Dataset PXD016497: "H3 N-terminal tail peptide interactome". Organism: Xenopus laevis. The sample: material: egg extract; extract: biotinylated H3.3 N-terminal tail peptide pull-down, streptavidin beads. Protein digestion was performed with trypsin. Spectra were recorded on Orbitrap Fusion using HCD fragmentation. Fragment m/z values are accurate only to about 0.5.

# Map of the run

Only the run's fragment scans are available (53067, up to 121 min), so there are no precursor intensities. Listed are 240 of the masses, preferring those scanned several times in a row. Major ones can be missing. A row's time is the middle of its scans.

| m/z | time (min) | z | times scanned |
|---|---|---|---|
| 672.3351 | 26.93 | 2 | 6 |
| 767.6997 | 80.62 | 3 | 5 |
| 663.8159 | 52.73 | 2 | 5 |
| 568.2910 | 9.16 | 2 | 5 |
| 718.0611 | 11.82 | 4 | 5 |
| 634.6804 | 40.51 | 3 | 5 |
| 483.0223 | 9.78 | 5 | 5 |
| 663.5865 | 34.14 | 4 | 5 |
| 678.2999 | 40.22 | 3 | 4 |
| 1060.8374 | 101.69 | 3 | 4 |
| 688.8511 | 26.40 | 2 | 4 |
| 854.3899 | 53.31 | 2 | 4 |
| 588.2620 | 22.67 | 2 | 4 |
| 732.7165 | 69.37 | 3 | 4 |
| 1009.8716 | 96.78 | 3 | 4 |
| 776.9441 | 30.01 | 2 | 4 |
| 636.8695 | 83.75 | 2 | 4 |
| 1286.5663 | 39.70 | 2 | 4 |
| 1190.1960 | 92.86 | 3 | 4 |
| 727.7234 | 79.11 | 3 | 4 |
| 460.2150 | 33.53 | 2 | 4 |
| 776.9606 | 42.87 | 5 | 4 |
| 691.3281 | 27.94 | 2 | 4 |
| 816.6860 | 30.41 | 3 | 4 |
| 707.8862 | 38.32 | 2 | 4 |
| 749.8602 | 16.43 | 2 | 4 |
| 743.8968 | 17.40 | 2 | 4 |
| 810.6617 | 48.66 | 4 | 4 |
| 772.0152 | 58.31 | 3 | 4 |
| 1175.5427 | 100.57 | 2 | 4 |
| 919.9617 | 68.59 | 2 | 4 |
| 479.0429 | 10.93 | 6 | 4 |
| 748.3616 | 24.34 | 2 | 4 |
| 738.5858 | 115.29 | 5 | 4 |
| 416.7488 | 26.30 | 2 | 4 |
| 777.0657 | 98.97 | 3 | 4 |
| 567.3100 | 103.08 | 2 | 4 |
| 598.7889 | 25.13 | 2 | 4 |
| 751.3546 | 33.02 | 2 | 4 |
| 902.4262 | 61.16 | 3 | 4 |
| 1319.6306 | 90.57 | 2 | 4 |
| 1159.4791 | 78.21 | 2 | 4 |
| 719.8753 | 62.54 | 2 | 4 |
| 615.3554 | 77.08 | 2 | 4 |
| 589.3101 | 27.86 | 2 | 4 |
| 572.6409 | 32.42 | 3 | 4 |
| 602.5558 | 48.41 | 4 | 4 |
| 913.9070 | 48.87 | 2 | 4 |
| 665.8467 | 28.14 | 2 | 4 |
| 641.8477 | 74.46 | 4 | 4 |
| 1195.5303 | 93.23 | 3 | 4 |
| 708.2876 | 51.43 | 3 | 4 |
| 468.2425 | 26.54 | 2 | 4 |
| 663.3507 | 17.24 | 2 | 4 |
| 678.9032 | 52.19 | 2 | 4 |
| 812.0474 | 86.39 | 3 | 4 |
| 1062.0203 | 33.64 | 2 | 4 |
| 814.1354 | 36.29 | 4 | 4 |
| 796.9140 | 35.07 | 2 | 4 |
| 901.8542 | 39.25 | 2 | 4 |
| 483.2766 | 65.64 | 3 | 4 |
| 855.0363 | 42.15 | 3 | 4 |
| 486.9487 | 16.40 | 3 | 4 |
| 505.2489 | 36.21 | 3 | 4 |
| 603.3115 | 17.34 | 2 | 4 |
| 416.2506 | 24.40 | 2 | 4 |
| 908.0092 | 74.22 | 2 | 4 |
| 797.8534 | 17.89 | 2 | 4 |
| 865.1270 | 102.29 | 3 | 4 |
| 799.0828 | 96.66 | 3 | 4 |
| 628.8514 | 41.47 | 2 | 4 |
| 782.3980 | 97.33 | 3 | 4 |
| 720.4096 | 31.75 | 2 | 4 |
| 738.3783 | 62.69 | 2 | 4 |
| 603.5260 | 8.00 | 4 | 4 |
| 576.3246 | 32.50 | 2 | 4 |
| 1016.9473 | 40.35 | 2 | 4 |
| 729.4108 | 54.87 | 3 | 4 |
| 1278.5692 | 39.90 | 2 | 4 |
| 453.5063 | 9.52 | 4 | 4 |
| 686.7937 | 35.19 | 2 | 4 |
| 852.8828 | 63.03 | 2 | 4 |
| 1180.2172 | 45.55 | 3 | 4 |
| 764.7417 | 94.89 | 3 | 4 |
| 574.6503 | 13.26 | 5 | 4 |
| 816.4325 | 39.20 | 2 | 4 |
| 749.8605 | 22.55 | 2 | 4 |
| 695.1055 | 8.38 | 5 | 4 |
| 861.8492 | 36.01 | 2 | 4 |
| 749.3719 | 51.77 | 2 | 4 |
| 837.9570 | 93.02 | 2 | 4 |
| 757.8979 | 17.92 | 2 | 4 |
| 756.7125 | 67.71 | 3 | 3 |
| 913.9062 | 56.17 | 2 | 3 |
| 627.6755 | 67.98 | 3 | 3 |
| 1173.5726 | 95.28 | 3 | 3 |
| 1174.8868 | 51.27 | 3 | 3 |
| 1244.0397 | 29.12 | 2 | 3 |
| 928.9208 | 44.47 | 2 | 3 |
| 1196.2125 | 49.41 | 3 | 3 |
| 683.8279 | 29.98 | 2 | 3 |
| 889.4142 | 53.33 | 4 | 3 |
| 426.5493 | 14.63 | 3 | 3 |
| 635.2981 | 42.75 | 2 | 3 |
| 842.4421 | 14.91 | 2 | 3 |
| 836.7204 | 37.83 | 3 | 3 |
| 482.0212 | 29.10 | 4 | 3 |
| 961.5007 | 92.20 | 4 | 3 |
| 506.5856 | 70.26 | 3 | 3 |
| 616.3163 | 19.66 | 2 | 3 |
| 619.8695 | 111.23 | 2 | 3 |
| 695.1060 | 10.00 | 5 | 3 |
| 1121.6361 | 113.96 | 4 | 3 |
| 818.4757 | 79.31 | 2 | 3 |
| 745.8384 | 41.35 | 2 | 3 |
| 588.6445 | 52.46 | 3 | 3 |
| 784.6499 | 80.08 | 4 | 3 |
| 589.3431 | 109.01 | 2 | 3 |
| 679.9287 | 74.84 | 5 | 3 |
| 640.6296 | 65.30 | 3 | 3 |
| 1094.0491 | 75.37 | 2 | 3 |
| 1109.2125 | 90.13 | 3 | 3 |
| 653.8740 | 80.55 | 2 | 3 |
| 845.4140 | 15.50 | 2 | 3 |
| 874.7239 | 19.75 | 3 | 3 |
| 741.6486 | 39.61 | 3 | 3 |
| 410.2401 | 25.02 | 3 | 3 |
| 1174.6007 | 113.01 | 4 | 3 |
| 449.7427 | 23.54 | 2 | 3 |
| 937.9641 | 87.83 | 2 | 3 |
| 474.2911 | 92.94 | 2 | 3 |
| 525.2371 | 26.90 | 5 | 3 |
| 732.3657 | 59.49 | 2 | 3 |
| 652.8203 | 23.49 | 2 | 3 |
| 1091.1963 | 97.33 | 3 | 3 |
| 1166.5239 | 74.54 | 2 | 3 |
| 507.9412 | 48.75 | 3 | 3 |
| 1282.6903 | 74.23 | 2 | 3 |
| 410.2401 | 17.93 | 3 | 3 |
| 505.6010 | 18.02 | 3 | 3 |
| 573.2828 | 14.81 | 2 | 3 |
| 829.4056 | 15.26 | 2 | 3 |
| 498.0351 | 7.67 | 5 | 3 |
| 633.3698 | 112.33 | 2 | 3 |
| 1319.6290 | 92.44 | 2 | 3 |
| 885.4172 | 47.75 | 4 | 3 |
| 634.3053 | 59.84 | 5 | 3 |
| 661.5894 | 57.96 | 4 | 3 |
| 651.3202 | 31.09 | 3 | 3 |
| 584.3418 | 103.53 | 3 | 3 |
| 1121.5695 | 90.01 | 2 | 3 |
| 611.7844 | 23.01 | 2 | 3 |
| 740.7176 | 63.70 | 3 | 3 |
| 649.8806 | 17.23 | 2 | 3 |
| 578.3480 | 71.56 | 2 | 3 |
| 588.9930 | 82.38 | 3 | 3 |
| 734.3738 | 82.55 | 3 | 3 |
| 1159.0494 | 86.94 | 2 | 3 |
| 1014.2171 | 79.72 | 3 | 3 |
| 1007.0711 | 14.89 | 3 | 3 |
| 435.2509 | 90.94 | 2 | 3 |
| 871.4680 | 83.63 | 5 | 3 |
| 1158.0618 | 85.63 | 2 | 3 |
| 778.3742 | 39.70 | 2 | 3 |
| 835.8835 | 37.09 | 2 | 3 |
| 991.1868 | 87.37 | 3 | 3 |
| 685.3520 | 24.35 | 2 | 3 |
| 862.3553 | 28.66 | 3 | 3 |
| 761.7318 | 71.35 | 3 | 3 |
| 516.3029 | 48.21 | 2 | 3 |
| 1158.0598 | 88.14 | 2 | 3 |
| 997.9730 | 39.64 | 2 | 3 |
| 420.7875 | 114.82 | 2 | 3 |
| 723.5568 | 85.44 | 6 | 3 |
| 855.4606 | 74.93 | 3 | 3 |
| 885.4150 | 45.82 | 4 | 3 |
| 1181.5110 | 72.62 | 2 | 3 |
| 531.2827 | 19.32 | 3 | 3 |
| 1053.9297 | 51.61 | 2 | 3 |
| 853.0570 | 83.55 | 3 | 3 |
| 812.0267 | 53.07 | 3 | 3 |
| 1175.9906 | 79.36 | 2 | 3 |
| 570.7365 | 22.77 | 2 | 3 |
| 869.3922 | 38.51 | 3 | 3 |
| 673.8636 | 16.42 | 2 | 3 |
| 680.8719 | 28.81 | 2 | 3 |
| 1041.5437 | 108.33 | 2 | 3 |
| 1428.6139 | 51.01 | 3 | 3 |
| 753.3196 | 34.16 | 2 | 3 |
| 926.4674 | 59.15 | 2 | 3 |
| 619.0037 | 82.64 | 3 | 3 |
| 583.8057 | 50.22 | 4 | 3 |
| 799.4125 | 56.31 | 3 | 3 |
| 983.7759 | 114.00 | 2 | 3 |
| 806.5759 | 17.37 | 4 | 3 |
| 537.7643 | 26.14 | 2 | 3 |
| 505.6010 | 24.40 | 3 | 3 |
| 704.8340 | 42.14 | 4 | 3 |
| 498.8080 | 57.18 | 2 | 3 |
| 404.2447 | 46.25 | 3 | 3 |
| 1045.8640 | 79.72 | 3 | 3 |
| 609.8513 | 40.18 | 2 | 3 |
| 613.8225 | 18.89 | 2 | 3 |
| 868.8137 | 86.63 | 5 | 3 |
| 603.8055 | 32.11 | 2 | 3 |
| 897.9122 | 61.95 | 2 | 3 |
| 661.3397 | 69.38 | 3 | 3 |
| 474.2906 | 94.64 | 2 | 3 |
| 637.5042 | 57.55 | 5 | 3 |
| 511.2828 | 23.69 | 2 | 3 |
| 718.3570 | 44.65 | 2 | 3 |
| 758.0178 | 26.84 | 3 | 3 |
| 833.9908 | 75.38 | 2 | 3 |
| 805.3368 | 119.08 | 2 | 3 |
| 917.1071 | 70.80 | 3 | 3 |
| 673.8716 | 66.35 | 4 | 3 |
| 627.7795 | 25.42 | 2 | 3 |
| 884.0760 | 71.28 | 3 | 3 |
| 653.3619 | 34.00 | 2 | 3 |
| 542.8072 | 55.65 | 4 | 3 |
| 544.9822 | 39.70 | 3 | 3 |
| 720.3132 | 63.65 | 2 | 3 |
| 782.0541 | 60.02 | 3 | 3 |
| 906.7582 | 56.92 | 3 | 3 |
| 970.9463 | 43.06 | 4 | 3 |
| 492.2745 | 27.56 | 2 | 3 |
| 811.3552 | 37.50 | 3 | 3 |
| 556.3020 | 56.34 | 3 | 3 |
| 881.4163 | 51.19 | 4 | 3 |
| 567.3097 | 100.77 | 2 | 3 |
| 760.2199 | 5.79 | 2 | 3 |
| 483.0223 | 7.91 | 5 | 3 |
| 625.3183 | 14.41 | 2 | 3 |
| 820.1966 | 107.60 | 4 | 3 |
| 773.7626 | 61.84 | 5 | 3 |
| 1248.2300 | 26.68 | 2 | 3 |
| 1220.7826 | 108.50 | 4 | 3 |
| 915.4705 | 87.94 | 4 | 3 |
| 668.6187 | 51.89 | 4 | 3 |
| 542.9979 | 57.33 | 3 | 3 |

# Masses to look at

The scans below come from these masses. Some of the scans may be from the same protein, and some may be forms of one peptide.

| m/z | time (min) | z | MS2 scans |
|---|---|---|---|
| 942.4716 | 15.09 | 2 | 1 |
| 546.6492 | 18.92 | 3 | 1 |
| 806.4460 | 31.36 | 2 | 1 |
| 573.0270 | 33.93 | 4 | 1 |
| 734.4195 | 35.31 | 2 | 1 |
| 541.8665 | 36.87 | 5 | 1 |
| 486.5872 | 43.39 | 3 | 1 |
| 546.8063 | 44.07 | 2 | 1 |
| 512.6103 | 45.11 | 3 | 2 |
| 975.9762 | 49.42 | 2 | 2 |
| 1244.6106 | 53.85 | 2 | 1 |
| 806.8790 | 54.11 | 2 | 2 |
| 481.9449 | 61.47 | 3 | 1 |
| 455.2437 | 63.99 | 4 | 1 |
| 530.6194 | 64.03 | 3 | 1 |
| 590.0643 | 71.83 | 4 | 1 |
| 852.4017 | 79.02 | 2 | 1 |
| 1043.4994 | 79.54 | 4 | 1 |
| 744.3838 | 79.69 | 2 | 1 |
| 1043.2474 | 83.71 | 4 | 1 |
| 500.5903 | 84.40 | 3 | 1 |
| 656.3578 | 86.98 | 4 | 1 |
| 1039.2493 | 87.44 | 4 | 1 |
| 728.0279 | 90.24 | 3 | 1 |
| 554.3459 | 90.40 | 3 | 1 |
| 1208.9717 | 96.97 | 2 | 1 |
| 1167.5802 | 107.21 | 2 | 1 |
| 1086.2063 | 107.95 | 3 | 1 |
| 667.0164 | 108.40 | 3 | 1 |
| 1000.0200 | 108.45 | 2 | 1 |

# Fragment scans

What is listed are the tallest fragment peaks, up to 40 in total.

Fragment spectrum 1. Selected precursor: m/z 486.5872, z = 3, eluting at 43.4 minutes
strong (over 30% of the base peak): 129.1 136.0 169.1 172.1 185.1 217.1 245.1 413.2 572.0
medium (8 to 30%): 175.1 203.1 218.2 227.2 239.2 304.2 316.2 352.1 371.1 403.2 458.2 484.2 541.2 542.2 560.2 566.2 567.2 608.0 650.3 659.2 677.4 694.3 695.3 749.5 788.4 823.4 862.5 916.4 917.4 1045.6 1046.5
Possible sequences:
  MLAPEGSLVFHEK: 0.99
Assignments:
560.2,y4
659.2,y5
916.4,y8
572.0,y10^2
245.1,b2
316.2,b3
129.1,y1-18
227.2,b2-18
217.1,a2
413.2,y3 or b4
1045.6,y9 or b10

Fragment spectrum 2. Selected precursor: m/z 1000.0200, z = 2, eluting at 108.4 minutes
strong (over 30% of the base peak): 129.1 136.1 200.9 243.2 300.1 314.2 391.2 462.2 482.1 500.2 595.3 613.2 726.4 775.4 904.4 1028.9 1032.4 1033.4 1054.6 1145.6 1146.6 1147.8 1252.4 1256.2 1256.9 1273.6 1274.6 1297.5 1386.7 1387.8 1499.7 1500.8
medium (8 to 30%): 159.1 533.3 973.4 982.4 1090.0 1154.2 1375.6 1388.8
Possible sequences:
  GLEAEILQLQEELAASER: 0.99
Assignments:
391.2,y3
462.2,y4
533.3,y5
775.4,y7
904.4,y8
1032.4,y9
1145.6,y10
1273.6,y11
1386.7,y12
1499.7,y13
300.1,b3
500.2,b5
613.2,b6
726.4,b7
482.1,b5-18
595.3,b6-18
1387.8,y12 13C
1500.8,y13 13C

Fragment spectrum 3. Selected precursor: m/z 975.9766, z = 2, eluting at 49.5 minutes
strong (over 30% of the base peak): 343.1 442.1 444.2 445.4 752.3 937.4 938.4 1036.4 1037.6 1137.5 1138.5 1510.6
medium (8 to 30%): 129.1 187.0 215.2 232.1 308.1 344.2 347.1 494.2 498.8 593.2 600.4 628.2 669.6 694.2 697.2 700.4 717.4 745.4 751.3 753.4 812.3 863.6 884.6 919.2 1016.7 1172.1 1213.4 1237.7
Possible sequences:
  DVQVGDTVTVGEC(+47.98)RPLSK: 0.90
Assignments:
347.1,y3
444.2,y4
600.4,y5
751.3,y6
937.4,y8
1036.4,y9
1137.5,y10
215.2,b2
343.1,b3
442.1,b4
129.1,y1-18
697.2,b7-18
187.0,a2
938.4,y8 13C
1138.5,y10 13C

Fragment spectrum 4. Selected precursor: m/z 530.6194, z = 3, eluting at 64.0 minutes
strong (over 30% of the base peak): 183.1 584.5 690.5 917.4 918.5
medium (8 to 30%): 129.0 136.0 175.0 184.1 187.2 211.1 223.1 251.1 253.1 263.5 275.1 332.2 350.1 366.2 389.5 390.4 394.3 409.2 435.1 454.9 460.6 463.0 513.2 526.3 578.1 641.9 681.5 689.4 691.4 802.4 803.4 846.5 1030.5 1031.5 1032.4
Possible sequences:
  PIPDHIDIYHLTR: 0.99
Assignments:
175.0,y1
526.3,y4
689.4,y5
802.4,y6
917.4,y7
1030.5,y8
584.5,y9^2
641.9,y10^2
690.5,y11^2
460.6,y11^3
211.1,b2
681.5,y11-18^2
183.1,a2
136.0,immonium Y
803.4,y6 13C
918.5,y7 13C
1031.5,y8 13C

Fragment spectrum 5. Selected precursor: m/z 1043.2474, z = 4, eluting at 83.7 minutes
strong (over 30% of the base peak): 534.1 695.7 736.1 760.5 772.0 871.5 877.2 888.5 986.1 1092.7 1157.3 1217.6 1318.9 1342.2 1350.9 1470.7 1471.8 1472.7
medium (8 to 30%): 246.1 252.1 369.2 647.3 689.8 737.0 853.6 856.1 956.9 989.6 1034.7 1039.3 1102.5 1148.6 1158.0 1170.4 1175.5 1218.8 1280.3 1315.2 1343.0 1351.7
Possible sequences:
  NHEEEM(+15.99)KDLRNVSTGDVNVEMNAAPGVDLTQLLNNMR: 0.80
  NHEEEMKDLRNVSTGDVNVEM(+15.99)NAAPGVDLTQLLNNMR: 0.10
These differ only in where the modification sits.
Assignments under the best match:
534.1,y4
647.3,y5
760.5,y6
888.5,y7
989.6,y8
1102.5,y9
1217.6,y10
1470.7,y13
736.1,y13^2
252.1,b2
986.1,b17^2
695.7,b18^3
1092.7,b19^2
1157.3,b20^2
772.0,b20^3
853.6,b22^3
1315.2,b23^2
877.2,b23^3
1350.9,b24^2
1175.5,b32^3
1034.7,y19-18^2 or b18-17^2
1218.8,y10 13C
1471.8,y13 13C

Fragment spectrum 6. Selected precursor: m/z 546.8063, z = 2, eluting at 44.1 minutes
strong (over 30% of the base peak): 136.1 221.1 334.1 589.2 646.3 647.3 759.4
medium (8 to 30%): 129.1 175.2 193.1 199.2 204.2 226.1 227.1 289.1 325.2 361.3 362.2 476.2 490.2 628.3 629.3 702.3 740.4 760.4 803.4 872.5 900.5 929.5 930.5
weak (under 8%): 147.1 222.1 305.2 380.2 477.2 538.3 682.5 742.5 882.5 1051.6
Possible sequences:
  YGLIGLNGTGK: 0.99
Assignments:
147.1,y1
204.2,y2
305.2,y3
476.2,y5
589.2,y6
646.3,y7
759.4,y8
380.2,y8^2
872.5,y9
929.5,y10
221.1,b2
334.1,b3
129.1,y1-18
628.3,y7-18
629.3,y7-17
742.5,y8-17
193.1,a2
477.2,y5 13C
647.3,y7 13C
760.4,y8 13C
930.5,y10 13C

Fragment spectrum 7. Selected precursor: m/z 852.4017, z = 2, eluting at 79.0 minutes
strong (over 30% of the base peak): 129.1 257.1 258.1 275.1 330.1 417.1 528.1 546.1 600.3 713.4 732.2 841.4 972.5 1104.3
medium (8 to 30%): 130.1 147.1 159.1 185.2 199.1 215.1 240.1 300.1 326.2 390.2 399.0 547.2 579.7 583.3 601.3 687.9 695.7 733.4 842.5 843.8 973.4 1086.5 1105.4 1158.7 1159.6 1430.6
Possible sequences:
  (+42.01)-GDDSEWMKLPIDQK: 0.99
Assignments:
147.1,y1
275.1,y2
390.2,y3
600.3,y5
713.4,y6
841.4,y7
972.5,y8
1158.7,y9
579.7,y9^2
687.9,y11^2
215.1,b2
330.1,b3
417.1,b4
546.1,b5
732.2,b6
1104.3,b9
129.1,y1-18
257.1,y2-18
258.1,y2-17
583.3,y5-17
399.0,b4-18
528.1,b5-18
1086.5,b9-18
159.1,immonium W
547.2,b5 13C
601.3,y5 13C
733.4,b6 13C
842.5,y7 13C
973.4,y8 13C
1105.4,b9 13C
1159.6,y9 13C

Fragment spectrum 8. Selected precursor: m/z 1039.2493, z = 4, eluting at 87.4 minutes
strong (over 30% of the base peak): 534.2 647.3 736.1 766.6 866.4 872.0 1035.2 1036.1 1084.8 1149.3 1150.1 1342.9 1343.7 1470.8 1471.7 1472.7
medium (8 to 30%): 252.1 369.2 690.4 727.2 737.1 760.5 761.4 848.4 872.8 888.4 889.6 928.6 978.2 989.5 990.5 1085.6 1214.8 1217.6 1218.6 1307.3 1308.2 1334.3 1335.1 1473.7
Possible sequences:
  NHEEEMKDLRNVSTGDVNVEMNAAPGVDLTQLLNNMR: 0.90
Assignments:
534.2,y4
647.3,y5
760.5,y6
888.4,y7
989.5,y8
1217.6,y10
1470.8,y13
736.1,y13^2
252.1,b2
928.6,b16^2
978.2,b17^2
1084.8,b19^2
1149.3,b20^2
766.6,b20^3
1214.8,b21^2
848.4,b22^3
1307.3,b23^2
872.0,b23^3
1342.9,b24^2
761.4,y6 13C
990.5,y8 13C
1218.6,y10 13C
1471.7,y13 13C

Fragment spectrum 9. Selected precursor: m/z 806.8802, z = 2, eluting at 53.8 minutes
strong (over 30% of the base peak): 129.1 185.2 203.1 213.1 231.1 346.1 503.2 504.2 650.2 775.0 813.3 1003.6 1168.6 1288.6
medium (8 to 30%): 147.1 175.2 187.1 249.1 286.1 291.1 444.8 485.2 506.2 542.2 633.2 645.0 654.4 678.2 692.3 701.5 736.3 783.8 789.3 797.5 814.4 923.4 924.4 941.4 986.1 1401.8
Possible sequences:
  TEDVNLQYFPDSGK: 0.99
Assignments:
147.1,y1
291.1,y3
503.2,y5
650.2,y6
813.3,y7
941.4,y8
1168.6,y10
231.1,b2
346.1,b3
129.1,y1-18
187.1,y2-17
485.2,y5-18
633.2,y6-17
923.4,y8-18
213.1,b2-18
542.2,b5-17
654.4,b6-18
203.1,a2
504.2,y5 13C
814.4,y7 13C

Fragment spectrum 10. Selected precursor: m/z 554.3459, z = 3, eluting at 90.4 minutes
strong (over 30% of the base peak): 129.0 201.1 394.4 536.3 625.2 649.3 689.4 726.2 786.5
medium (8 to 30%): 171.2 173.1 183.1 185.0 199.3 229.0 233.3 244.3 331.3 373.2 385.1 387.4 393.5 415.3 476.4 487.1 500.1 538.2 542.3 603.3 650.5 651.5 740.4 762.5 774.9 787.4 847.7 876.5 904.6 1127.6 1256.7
Possible sequences:
  LPPPMLILPFGLKPK: 0.99
Assignments:
244.3,y2
542.3,y5
689.4,y6
786.5,y7
1256.7,y11
726.2,y13^2
774.9,y14^2
536.3,b5
649.3,b6
762.5,b7
487.1,b9^2
129.0,y1-18
183.1,a2
650.5,b6 13C
787.4,y7 13C

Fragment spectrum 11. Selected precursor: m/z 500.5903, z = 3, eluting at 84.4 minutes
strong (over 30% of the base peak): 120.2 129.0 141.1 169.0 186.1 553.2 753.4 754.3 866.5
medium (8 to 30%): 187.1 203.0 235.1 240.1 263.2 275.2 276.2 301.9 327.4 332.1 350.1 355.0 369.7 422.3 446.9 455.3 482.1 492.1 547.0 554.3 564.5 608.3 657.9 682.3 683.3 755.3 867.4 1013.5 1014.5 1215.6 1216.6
Possible sequences:
  ANVSDFLAEMFKK: 0.99
Assignments:
275.2,y2
422.3,y3
553.2,y4
682.3,y5
753.4,y6
866.5,y7
1013.5,y8
1215.6,y10
608.3,y10^2
657.9,y11^2
186.1,b2
129.0,y1-18
169.0,b2-17
120.2,immonium F
554.3,y4 13C
683.3,y5 13C
754.3,y6 13C
867.4,y7 13C
1014.5,y8 13C
1216.6,y10 13C

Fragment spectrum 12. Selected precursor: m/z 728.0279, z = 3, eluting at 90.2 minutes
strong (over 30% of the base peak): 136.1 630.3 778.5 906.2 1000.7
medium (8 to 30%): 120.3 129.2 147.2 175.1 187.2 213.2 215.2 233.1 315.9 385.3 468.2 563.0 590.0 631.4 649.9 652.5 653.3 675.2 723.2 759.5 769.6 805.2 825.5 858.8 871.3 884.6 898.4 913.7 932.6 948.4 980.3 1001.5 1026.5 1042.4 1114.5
Possible sequences: no peptide assigned

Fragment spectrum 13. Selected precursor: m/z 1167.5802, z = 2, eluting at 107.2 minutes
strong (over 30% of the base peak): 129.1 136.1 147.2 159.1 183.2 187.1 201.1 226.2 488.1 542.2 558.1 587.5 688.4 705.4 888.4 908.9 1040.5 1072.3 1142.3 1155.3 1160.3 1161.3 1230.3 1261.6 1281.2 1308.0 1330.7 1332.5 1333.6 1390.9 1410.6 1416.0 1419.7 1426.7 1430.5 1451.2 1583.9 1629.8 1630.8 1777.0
Possible sequences:
  WGGQEFPLSALSEEDTVLDLK: 0.90
Assignments:
147.2,y1
488.1,y4
587.5,y5
688.4,y6
1261.6,y11
1332.5,y12
1419.7,y13
1629.8,y15
1777.0,y16
558.1,b5
705.4,b6
129.1,y1-18
226.2,b2-18
1630.8,y15 13C

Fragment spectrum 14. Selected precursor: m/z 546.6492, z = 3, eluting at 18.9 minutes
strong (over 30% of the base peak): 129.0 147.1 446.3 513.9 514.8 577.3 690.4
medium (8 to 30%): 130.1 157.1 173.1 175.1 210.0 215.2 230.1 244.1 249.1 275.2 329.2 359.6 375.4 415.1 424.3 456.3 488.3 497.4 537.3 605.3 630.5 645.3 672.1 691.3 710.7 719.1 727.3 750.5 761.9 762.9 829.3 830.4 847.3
Possible sequences:
  QQNVLVKTVLPENR: 0.25
Assignments:
175.1,y1
727.3,y6
415.1,y7^2
129.0,b2^2
456.3,b8^2
157.1,y1-18

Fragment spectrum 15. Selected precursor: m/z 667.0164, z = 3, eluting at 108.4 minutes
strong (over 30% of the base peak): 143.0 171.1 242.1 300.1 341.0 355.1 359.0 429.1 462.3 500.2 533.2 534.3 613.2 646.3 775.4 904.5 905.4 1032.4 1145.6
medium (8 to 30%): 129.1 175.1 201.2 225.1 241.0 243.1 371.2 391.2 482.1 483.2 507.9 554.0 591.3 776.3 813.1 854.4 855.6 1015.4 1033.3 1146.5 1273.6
The same neutral mass as scan 2, in a different charge state and at about the same time. Recurring here: scan 2's y3, y4, y5, y7, y8, y9, y10 and y11.
Possible sequences:
  GLEAEILQLQEELAASER: 0.99
Assignments:
175.1,y1
391.2,y3
462.3,y4
533.2,y5
646.3,y6
775.4,y7
904.5,y8
1032.4,y9
1145.6,y10
1273.6,y11
171.1,b2
300.1,b3
371.2,b4
500.2,b5
854.4,b8
1015.4,y9-17
507.9,y9-18^2
482.1,b5-18
483.2,b5-17
143.0,a2
613.2,b6 or b11^2
534.3,y5 13C
776.3,y7 13C
1033.3,y9 13C
1146.5,y10 13C

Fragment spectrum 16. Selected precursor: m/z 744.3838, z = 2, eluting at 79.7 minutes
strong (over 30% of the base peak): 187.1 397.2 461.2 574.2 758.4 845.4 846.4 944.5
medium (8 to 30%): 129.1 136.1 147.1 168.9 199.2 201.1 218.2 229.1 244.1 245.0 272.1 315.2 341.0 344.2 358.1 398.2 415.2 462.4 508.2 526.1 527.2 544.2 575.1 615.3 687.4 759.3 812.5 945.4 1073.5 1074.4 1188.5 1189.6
Possible sequences:
  EGLDEVSAIINEAK: 0.99
Assignments:
147.1,y1
218.2,y2
461.2,y4
574.2,y5
687.4,y6
758.4,y7
845.4,y8
944.5,y9
1073.5,y10
1188.5,y11
187.1,b2
415.2,b4
544.2,b5
129.1,y1-18
201.1,y2-17
168.9,b2-18
397.2,b4-18
526.1,b5-18
272.1,a3
615.3,a6
398.2,b4-18 13C
462.4,y4 13C
527.2,b5-18 13C
575.1,y5 13C
759.3,y7 13C
846.4,y8 13C
945.4,y9 13C
1189.6,y11 13C

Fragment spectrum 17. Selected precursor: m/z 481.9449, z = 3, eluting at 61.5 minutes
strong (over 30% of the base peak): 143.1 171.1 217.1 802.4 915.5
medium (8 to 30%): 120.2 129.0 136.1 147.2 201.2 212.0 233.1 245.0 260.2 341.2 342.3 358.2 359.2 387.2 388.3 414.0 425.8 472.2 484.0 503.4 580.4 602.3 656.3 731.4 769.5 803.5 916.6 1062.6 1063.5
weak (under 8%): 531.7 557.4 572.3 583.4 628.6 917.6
Possible sequences:
  AVNPFLAEVDKLK: 0.99
Assignments:
147.2,y1
260.2,y2
388.3,y3
503.4,y4
602.3,y5
731.4,y6
802.4,y7
915.5,y8
1062.6,y9
531.7,y9^2
580.4,y10^2
387.2,y10^3
171.1,b2
129.0,y1-18
628.6,y11-18^2
143.1,a2
803.5,y7 13C
916.6,y8 13C
1063.5,y9 13C

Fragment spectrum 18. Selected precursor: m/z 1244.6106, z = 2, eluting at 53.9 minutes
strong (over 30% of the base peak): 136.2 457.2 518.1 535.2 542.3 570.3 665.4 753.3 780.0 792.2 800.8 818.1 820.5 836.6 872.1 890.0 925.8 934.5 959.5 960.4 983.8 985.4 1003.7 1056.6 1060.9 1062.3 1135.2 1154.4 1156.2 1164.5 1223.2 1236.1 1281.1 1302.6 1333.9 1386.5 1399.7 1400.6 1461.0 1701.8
Possible sequences:
  QVQTLESSNTPELTPEEQLSEK at M+1: 0.75
Assignments:
959.5,y8
1302.6,y11
1399.7,y12
1701.8,y15
457.2,b4
570.3,b5
542.3,a5
1236.1,parent-17^2
960.4,y8 13C
1400.6,y12 13C

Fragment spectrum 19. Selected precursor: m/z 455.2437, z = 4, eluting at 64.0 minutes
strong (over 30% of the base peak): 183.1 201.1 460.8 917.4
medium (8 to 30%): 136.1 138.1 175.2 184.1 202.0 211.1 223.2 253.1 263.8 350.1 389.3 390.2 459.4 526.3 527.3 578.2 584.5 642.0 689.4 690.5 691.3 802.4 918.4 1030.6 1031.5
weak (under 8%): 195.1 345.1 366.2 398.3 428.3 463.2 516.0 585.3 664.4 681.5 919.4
Compared with scan 4, this peptide measures about 228.11 Da heavier. The peaks in common include scan 4's y5, y6, y7, y8, y9^2, y10^2, y11^2 and y11^3.
Possible sequences:
  EVPIPDHIDIYHLTR: 0.99
Assignments:
175.2,y1
389.3,y3
195.1,y3^2
526.3,y4
263.8,y4^2
689.4,y5
345.1,y5^2
802.4,y6
917.4,y7
459.4,y7^2
1030.6,y8
516.0,y8^2
584.5,y9^2
642.0,y10^2
428.3,y10^3
690.5,y11^2
460.8,y11^3
681.5,y11-18^2
211.1,b2-18
201.1,a2
136.1,immonium Y
918.4,y7 13C
1031.5,y8 13C

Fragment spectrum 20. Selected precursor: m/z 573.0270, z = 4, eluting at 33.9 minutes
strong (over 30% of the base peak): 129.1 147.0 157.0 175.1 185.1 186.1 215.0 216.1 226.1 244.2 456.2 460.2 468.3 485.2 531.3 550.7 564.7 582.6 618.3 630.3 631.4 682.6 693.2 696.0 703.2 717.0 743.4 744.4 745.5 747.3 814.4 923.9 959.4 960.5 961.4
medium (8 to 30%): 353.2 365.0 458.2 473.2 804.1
Possible sequences:
  NVDDGTSDRQYSHALVAGIDR: 0.90
Assignments:
175.1,y1
460.2,y4
531.3,y5
630.3,y6
743.4,y7
814.4,y8
923.9,y17^2
804.1,b8
157.0,y1-18
186.1,a2
473.2,a5

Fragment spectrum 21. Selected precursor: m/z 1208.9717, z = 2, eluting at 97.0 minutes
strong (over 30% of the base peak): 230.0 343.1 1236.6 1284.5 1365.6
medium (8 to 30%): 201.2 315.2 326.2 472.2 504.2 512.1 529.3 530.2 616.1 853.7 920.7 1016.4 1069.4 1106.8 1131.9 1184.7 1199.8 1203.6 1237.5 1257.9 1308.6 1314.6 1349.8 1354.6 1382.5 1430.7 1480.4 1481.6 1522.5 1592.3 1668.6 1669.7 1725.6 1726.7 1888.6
Possible sequences:
  NDLADYGGMDEGYGREFDDFM: 0.90
Assignments:
1016.4,y8
1236.6,y10
1365.6,y11
1480.4,y12
1668.6,y14
1725.6,y15
1888.6,y16
230.0,b2
343.1,b3
529.3,b5
326.2,b3-17
512.1,b5-17
315.2,a3
1199.8,parent-18^2
1237.5,y10 13C
1669.7,y14 13C
1726.7,y15 13C

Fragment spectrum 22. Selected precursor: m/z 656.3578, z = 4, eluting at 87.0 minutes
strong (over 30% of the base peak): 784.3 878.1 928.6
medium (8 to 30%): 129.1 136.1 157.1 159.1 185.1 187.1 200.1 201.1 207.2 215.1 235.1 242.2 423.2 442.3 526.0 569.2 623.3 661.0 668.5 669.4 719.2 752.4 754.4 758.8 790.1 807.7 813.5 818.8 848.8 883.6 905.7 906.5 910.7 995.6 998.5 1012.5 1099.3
Possible sequences:
  AILQSNWNEMVDLILKPRPGAEK: 0.90
Assignments:
754.4,y7
995.6,y9
784.3,y14^2
848.8,y15^2
905.7,y16^2
998.5,y17^2
1099.3,y19^2
185.1,b2
129.1,y1-18
157.1,a2
813.5,b7 or y21^3
159.1,immonium W

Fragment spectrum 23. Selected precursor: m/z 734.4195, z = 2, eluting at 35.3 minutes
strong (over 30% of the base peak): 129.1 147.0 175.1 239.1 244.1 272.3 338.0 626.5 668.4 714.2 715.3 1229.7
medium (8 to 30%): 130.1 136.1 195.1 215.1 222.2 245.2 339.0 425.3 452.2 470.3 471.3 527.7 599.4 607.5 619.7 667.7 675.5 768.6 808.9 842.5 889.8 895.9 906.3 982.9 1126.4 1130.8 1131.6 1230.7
Possible sequences:
  THVNYVQPLVAVK: 0.99
Assignments:
147.0,y1
626.5,y6
1130.8,y10
1229.7,y11
239.1,b2
338.0,b3
452.2,b4
714.2,b6
842.5,b7
470.3,b8^2
129.1,y1-18
136.1,immonium Y
1131.6,y10 13C
1230.7,y11 13C

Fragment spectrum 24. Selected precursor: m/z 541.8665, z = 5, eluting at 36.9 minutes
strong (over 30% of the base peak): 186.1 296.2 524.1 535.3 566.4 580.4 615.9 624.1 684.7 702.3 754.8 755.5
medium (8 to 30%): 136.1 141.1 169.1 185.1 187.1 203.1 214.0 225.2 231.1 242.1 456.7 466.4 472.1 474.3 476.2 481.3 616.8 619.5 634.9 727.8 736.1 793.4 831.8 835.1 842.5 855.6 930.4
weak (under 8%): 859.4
Possible sequences:
  NVDDGTSDRQYSHALVAGIDRYPR: 0.99
Assignments:
296.2,y4^2
474.3,y8^2
524.1,y9^2
580.4,y10^2
615.9,y11^2
684.7,y12^2
456.7,y12^3
727.8,y13^2
634.9,y16^3
702.3,y18^3
754.8,y20^3
793.4,y21^3
214.0,b2
859.4,y7-17
930.4,y8-17
186.1,a2
136.1,immonium Y

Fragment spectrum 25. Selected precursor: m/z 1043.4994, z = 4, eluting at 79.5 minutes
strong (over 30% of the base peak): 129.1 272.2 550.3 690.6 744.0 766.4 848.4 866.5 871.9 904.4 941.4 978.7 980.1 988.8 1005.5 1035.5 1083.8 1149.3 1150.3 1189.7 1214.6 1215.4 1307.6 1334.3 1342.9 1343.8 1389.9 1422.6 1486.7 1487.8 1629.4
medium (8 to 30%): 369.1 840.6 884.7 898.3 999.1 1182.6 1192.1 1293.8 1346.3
Possible sequences:
  NHEEEMKDLRNVSTGDVNVEMNAAPGVDLTQLLNNM(+15.99)R at M+1: 0.55
  NHEEEMKDLRN(+0.98)VSTGDVNVEMNAAPGVDLTQLLNNM(+15.99)R: 0.15
  NHEEEMKDLRNVSTGDVN(+0.98)VEMNAAPGVDLTQLLNNM(+15.99)R: 0.15
A deamidated peptide is hard to tell from a heavier isotope of the unmodified one.
Assignments under the best match:
550.3,y4
904.4,y7
1005.5,y8
1389.9,y12
1486.7,y13
744.0,y13^2
898.3,b7
690.6,b18^3
1149.3,b20^2
766.4,b20^3
1214.6,b21^2
848.4,b22^3
1342.9,b24^2
980.1,b27^3
871.9,b23^3 or y16^2
1487.8,y13 13C

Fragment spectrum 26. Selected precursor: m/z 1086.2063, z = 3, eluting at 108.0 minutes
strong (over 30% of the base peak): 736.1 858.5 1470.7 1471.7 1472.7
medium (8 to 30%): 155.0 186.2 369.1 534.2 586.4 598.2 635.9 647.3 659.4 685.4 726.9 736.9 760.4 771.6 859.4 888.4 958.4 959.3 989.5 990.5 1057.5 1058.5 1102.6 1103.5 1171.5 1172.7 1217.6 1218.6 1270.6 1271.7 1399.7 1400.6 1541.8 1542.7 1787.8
Against scan 8, this peptide measures about 897.37 Da lighter. Shared peaks include that scan's y4, y5, y6, y7, y8, y10, y13 and y13^2. Shifted by that mass, divided by the ion's charge: that scan's b19^2 to 635.9 (b12^2 here), b23^2 to 858.5 (b16^2 here).
Possible sequences:
  DLRNVSTGDVNVEMNAAPGVDLTQLLNNMR: 0.99
Assignments:
534.2,y4
647.3,y5
760.4,y6
888.4,y7
989.5,y8
1102.6,y9
1217.6,y10
1470.7,y13
736.1,y13^2
1541.8,y14
771.6,y14^2
598.2,b5
685.4,b6
958.4,b9
1057.5,b10
1171.5,b11
586.4,b11^2
1270.6,b12
635.9,b12^2
1399.7,b13
858.5,b16^2
959.3,b9 13C
990.5,y8 13C
1058.5,b10 13C
1172.7,b11 13C
1218.6,y10 13C
1271.7,b12 13C
1471.7,y13 13C

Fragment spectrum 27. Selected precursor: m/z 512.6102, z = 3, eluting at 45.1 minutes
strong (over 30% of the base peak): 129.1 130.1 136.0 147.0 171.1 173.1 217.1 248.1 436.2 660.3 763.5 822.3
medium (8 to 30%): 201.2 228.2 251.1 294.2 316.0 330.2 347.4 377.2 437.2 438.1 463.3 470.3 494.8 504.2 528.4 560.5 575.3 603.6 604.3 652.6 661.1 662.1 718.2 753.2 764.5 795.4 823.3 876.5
Possible sequences:
  TDISDKITSDLVTK: 0.99
Assignments:
147.0,y1
248.1,y2
575.3,y5
763.5,y7
876.5,y8
560.5,y10^2
604.3,y11^2
718.2,y13^2
217.1,b2
330.2,b3
129.1,y1-18
504.2,a5
660.3,b6 or y12^2
764.5,y7 13C

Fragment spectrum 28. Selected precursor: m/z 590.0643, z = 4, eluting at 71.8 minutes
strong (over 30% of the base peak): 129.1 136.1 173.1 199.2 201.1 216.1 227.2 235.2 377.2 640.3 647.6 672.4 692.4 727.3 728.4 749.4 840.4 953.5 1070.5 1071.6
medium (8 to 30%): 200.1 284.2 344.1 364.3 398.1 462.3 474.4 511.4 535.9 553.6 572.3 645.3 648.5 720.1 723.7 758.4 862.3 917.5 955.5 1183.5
Possible sequences:
  LSQYLKEIAQLDDLSELNHK: 0.99
Assignments:
284.2,y2
398.1,y3
511.4,y4
640.3,y5
727.3,y6
364.3,y6^2
840.4,y7
955.5,y8
1070.5,y9
535.9,y9^2
1183.5,y10
720.1,y18^3
201.1,b2
129.1,y1-18
173.1,a2
136.1,immonium Y
728.4,y6 13C
1071.6,y9 13C

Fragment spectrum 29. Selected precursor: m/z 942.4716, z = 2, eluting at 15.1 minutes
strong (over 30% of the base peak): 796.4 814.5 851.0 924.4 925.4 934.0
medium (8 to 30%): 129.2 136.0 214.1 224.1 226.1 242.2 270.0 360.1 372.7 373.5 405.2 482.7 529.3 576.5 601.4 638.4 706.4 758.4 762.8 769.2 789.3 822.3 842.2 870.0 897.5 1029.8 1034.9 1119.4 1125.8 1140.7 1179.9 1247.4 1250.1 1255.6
Possible sequences:
  QLYETTDTSTRLQAEK: 0.90
Assignments:
822.3,y14^2
242.2,b2
405.2,b3
1140.7,b10
129.2,y1-18
224.1,b2-18
214.1,a2
136.0,immonium Y

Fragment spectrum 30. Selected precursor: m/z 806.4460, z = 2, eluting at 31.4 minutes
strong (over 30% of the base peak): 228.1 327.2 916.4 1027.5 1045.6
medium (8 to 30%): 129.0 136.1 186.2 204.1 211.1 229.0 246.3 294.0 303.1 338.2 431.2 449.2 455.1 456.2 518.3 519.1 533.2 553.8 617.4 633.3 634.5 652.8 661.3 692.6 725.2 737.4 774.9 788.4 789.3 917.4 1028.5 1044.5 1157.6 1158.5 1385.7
Possible sequences:
  VQVQIQGNQVSQVGK: 0.99
Assignments:
204.1,y2
303.1,y3
431.2,y4
518.3,y5
617.4,y6
916.4,y9
1044.5,y10
1157.6,y11
228.1,b2
327.2,b3
455.1,b4
129.0,y1-18
1027.5,y10-17
211.1,b2-17
917.4,y9 13C
1028.5,y10-17 13C

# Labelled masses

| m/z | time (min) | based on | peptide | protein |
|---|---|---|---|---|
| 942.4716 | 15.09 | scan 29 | QLYETTDTSTRLQAEK | xpo7-b (or a close relative) |
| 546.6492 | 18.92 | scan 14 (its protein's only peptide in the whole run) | QQNVLVKTVLPENR (only a guess) | pard3b.L, if the peptide is right (rests on one peptide) |
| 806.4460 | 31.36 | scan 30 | VQVQIQGNQVSQVGK | eif2d.S |
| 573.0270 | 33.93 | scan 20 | NVDDGTSDRQYSHALVAGIDR | rpl27.L |
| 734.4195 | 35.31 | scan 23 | THVNYVQPLVAVK | atp1b3.L |
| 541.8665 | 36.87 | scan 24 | NVDDGTSDRQYSHALVAGIDRYPR | rpl27.L |
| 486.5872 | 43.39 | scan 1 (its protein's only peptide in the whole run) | MLAPEGSLVFHEK | pitpnbl.L (rests on one peptide) |
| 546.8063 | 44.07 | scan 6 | YGLIGLNGTGK | abcf2.S |
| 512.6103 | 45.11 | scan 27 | TDISDKITSDLVTK | a variant or close relative of ckap5-a |
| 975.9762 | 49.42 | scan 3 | DVQVGDTVTVGEC(+47.98)RPLSK | rps11 |
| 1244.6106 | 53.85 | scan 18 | QVQTLESSNTPELTPEEQLSEK at M+1 (uncertain) | eif3j.L, if the peptide is right |
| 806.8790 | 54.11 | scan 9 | TEDVNLQYFPDSGK | a variant or close relative of atp1b3.L |
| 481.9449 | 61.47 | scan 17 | AVNPFLAEVDKLK | ckap5-a |
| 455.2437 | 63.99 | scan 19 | EVPIPDHIDIYHLTR | abcf2.S |
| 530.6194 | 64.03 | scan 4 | PIPDHIDIYHLTR | abcf2.S |
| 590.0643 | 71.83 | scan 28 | LSQYLKEIAQLDDLSELNHK | ublcp1 |
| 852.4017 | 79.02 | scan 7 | (+42.01)-GDDSEWMKLPIDQK | ckap5-a |
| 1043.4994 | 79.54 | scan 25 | NHEEEMKDLRNVSTGDVNVEMNAAPGVDLTQLLNNM(+15.99)R at M+1 (uncertain) | KRT10 of Homo sapiens (or a close relative), a contaminant |
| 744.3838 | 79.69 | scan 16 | EGLDEVSAIINEAK | a variant or close relative of ckap5-a |
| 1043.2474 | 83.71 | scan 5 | NHEEEM(+15.99)KDLRNVSTGDVNVEMNAAPGVDLTQLLNNMR (site uncertain) | KRT10 of Homo sapiens (or a close relative), a contaminant |
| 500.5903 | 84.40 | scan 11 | ANVSDFLAEMFKK | ckap5-a |
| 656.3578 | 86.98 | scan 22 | AILQSNWNEMVDLILKPRPGAEK | pus7.L |
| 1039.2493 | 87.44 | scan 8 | NHEEEMKDLRNVSTGDVNVEMNAAPGVDLTQLLNNMR | KRT10 of Homo sapiens (or a close relative), a contaminant |
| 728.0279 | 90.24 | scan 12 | unknown | - |
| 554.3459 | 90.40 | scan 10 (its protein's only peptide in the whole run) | LPPPMLILPFGLKPK | Protein diaphanous homolog 3 (A0A974DQH9) (rests on one peptide) |
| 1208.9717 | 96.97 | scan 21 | NDLADYGGMDEGYGREFDDFM | eif3j.L |
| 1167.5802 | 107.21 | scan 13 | WGGQEFPLSALSEEDTVLDLK | ublcp1 |
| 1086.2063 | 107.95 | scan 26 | DLRNVSTGDVNVEMNAAPGVDLTQLLNNMR | KRT10 of Homo sapiens (or a close relative), a contaminant |
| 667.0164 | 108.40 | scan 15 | GLEAEILQLQEELAASER | myh10.S |
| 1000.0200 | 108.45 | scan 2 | GLEAEILQLQEELAASER | myh10.S |

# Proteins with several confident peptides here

- Scans 4, 6 and 19: 3 peptides of ATP-binding cassette sub-family F member 2 (abcf2.S, A0A8J0SYL0). These scans cover residues 109-119 and 130-144 of its 614 residues.
- Scans 5, 8, 25 and 26: 2 peptides of Keratin, type I cytoskeletal 10 (KRT10, P13645, Homo sapiens), a common contaminant. These scans cover residues 286-322 of its 584 residues.
- Scans 7, 11, 16, 17 and 27: 5 peptides of Cytoskeleton-associated protein 5-A (ckap5-a, Q9PT63) or of its close relatives.
- Scans 9 and 23: 2 peptides of Sodium/potassium-transporting ATPase subunit beta (atp1b3.L, Q7ZWT4) or of its close relatives.
- Scans 13 and 28: 2 peptides of Ubiquitin-like domain-containing CTD phosphatase 1 (ublcp1, Q641F1). These scans cover residues 9-29 and 287-306 of its 318 residues.
- Scans 20 and 24: 2 peptides of 60S ribosomal protein L27 (rpl27.L, A0A1L8ETY8). These scans cover residues 28-51 of its 136 residues.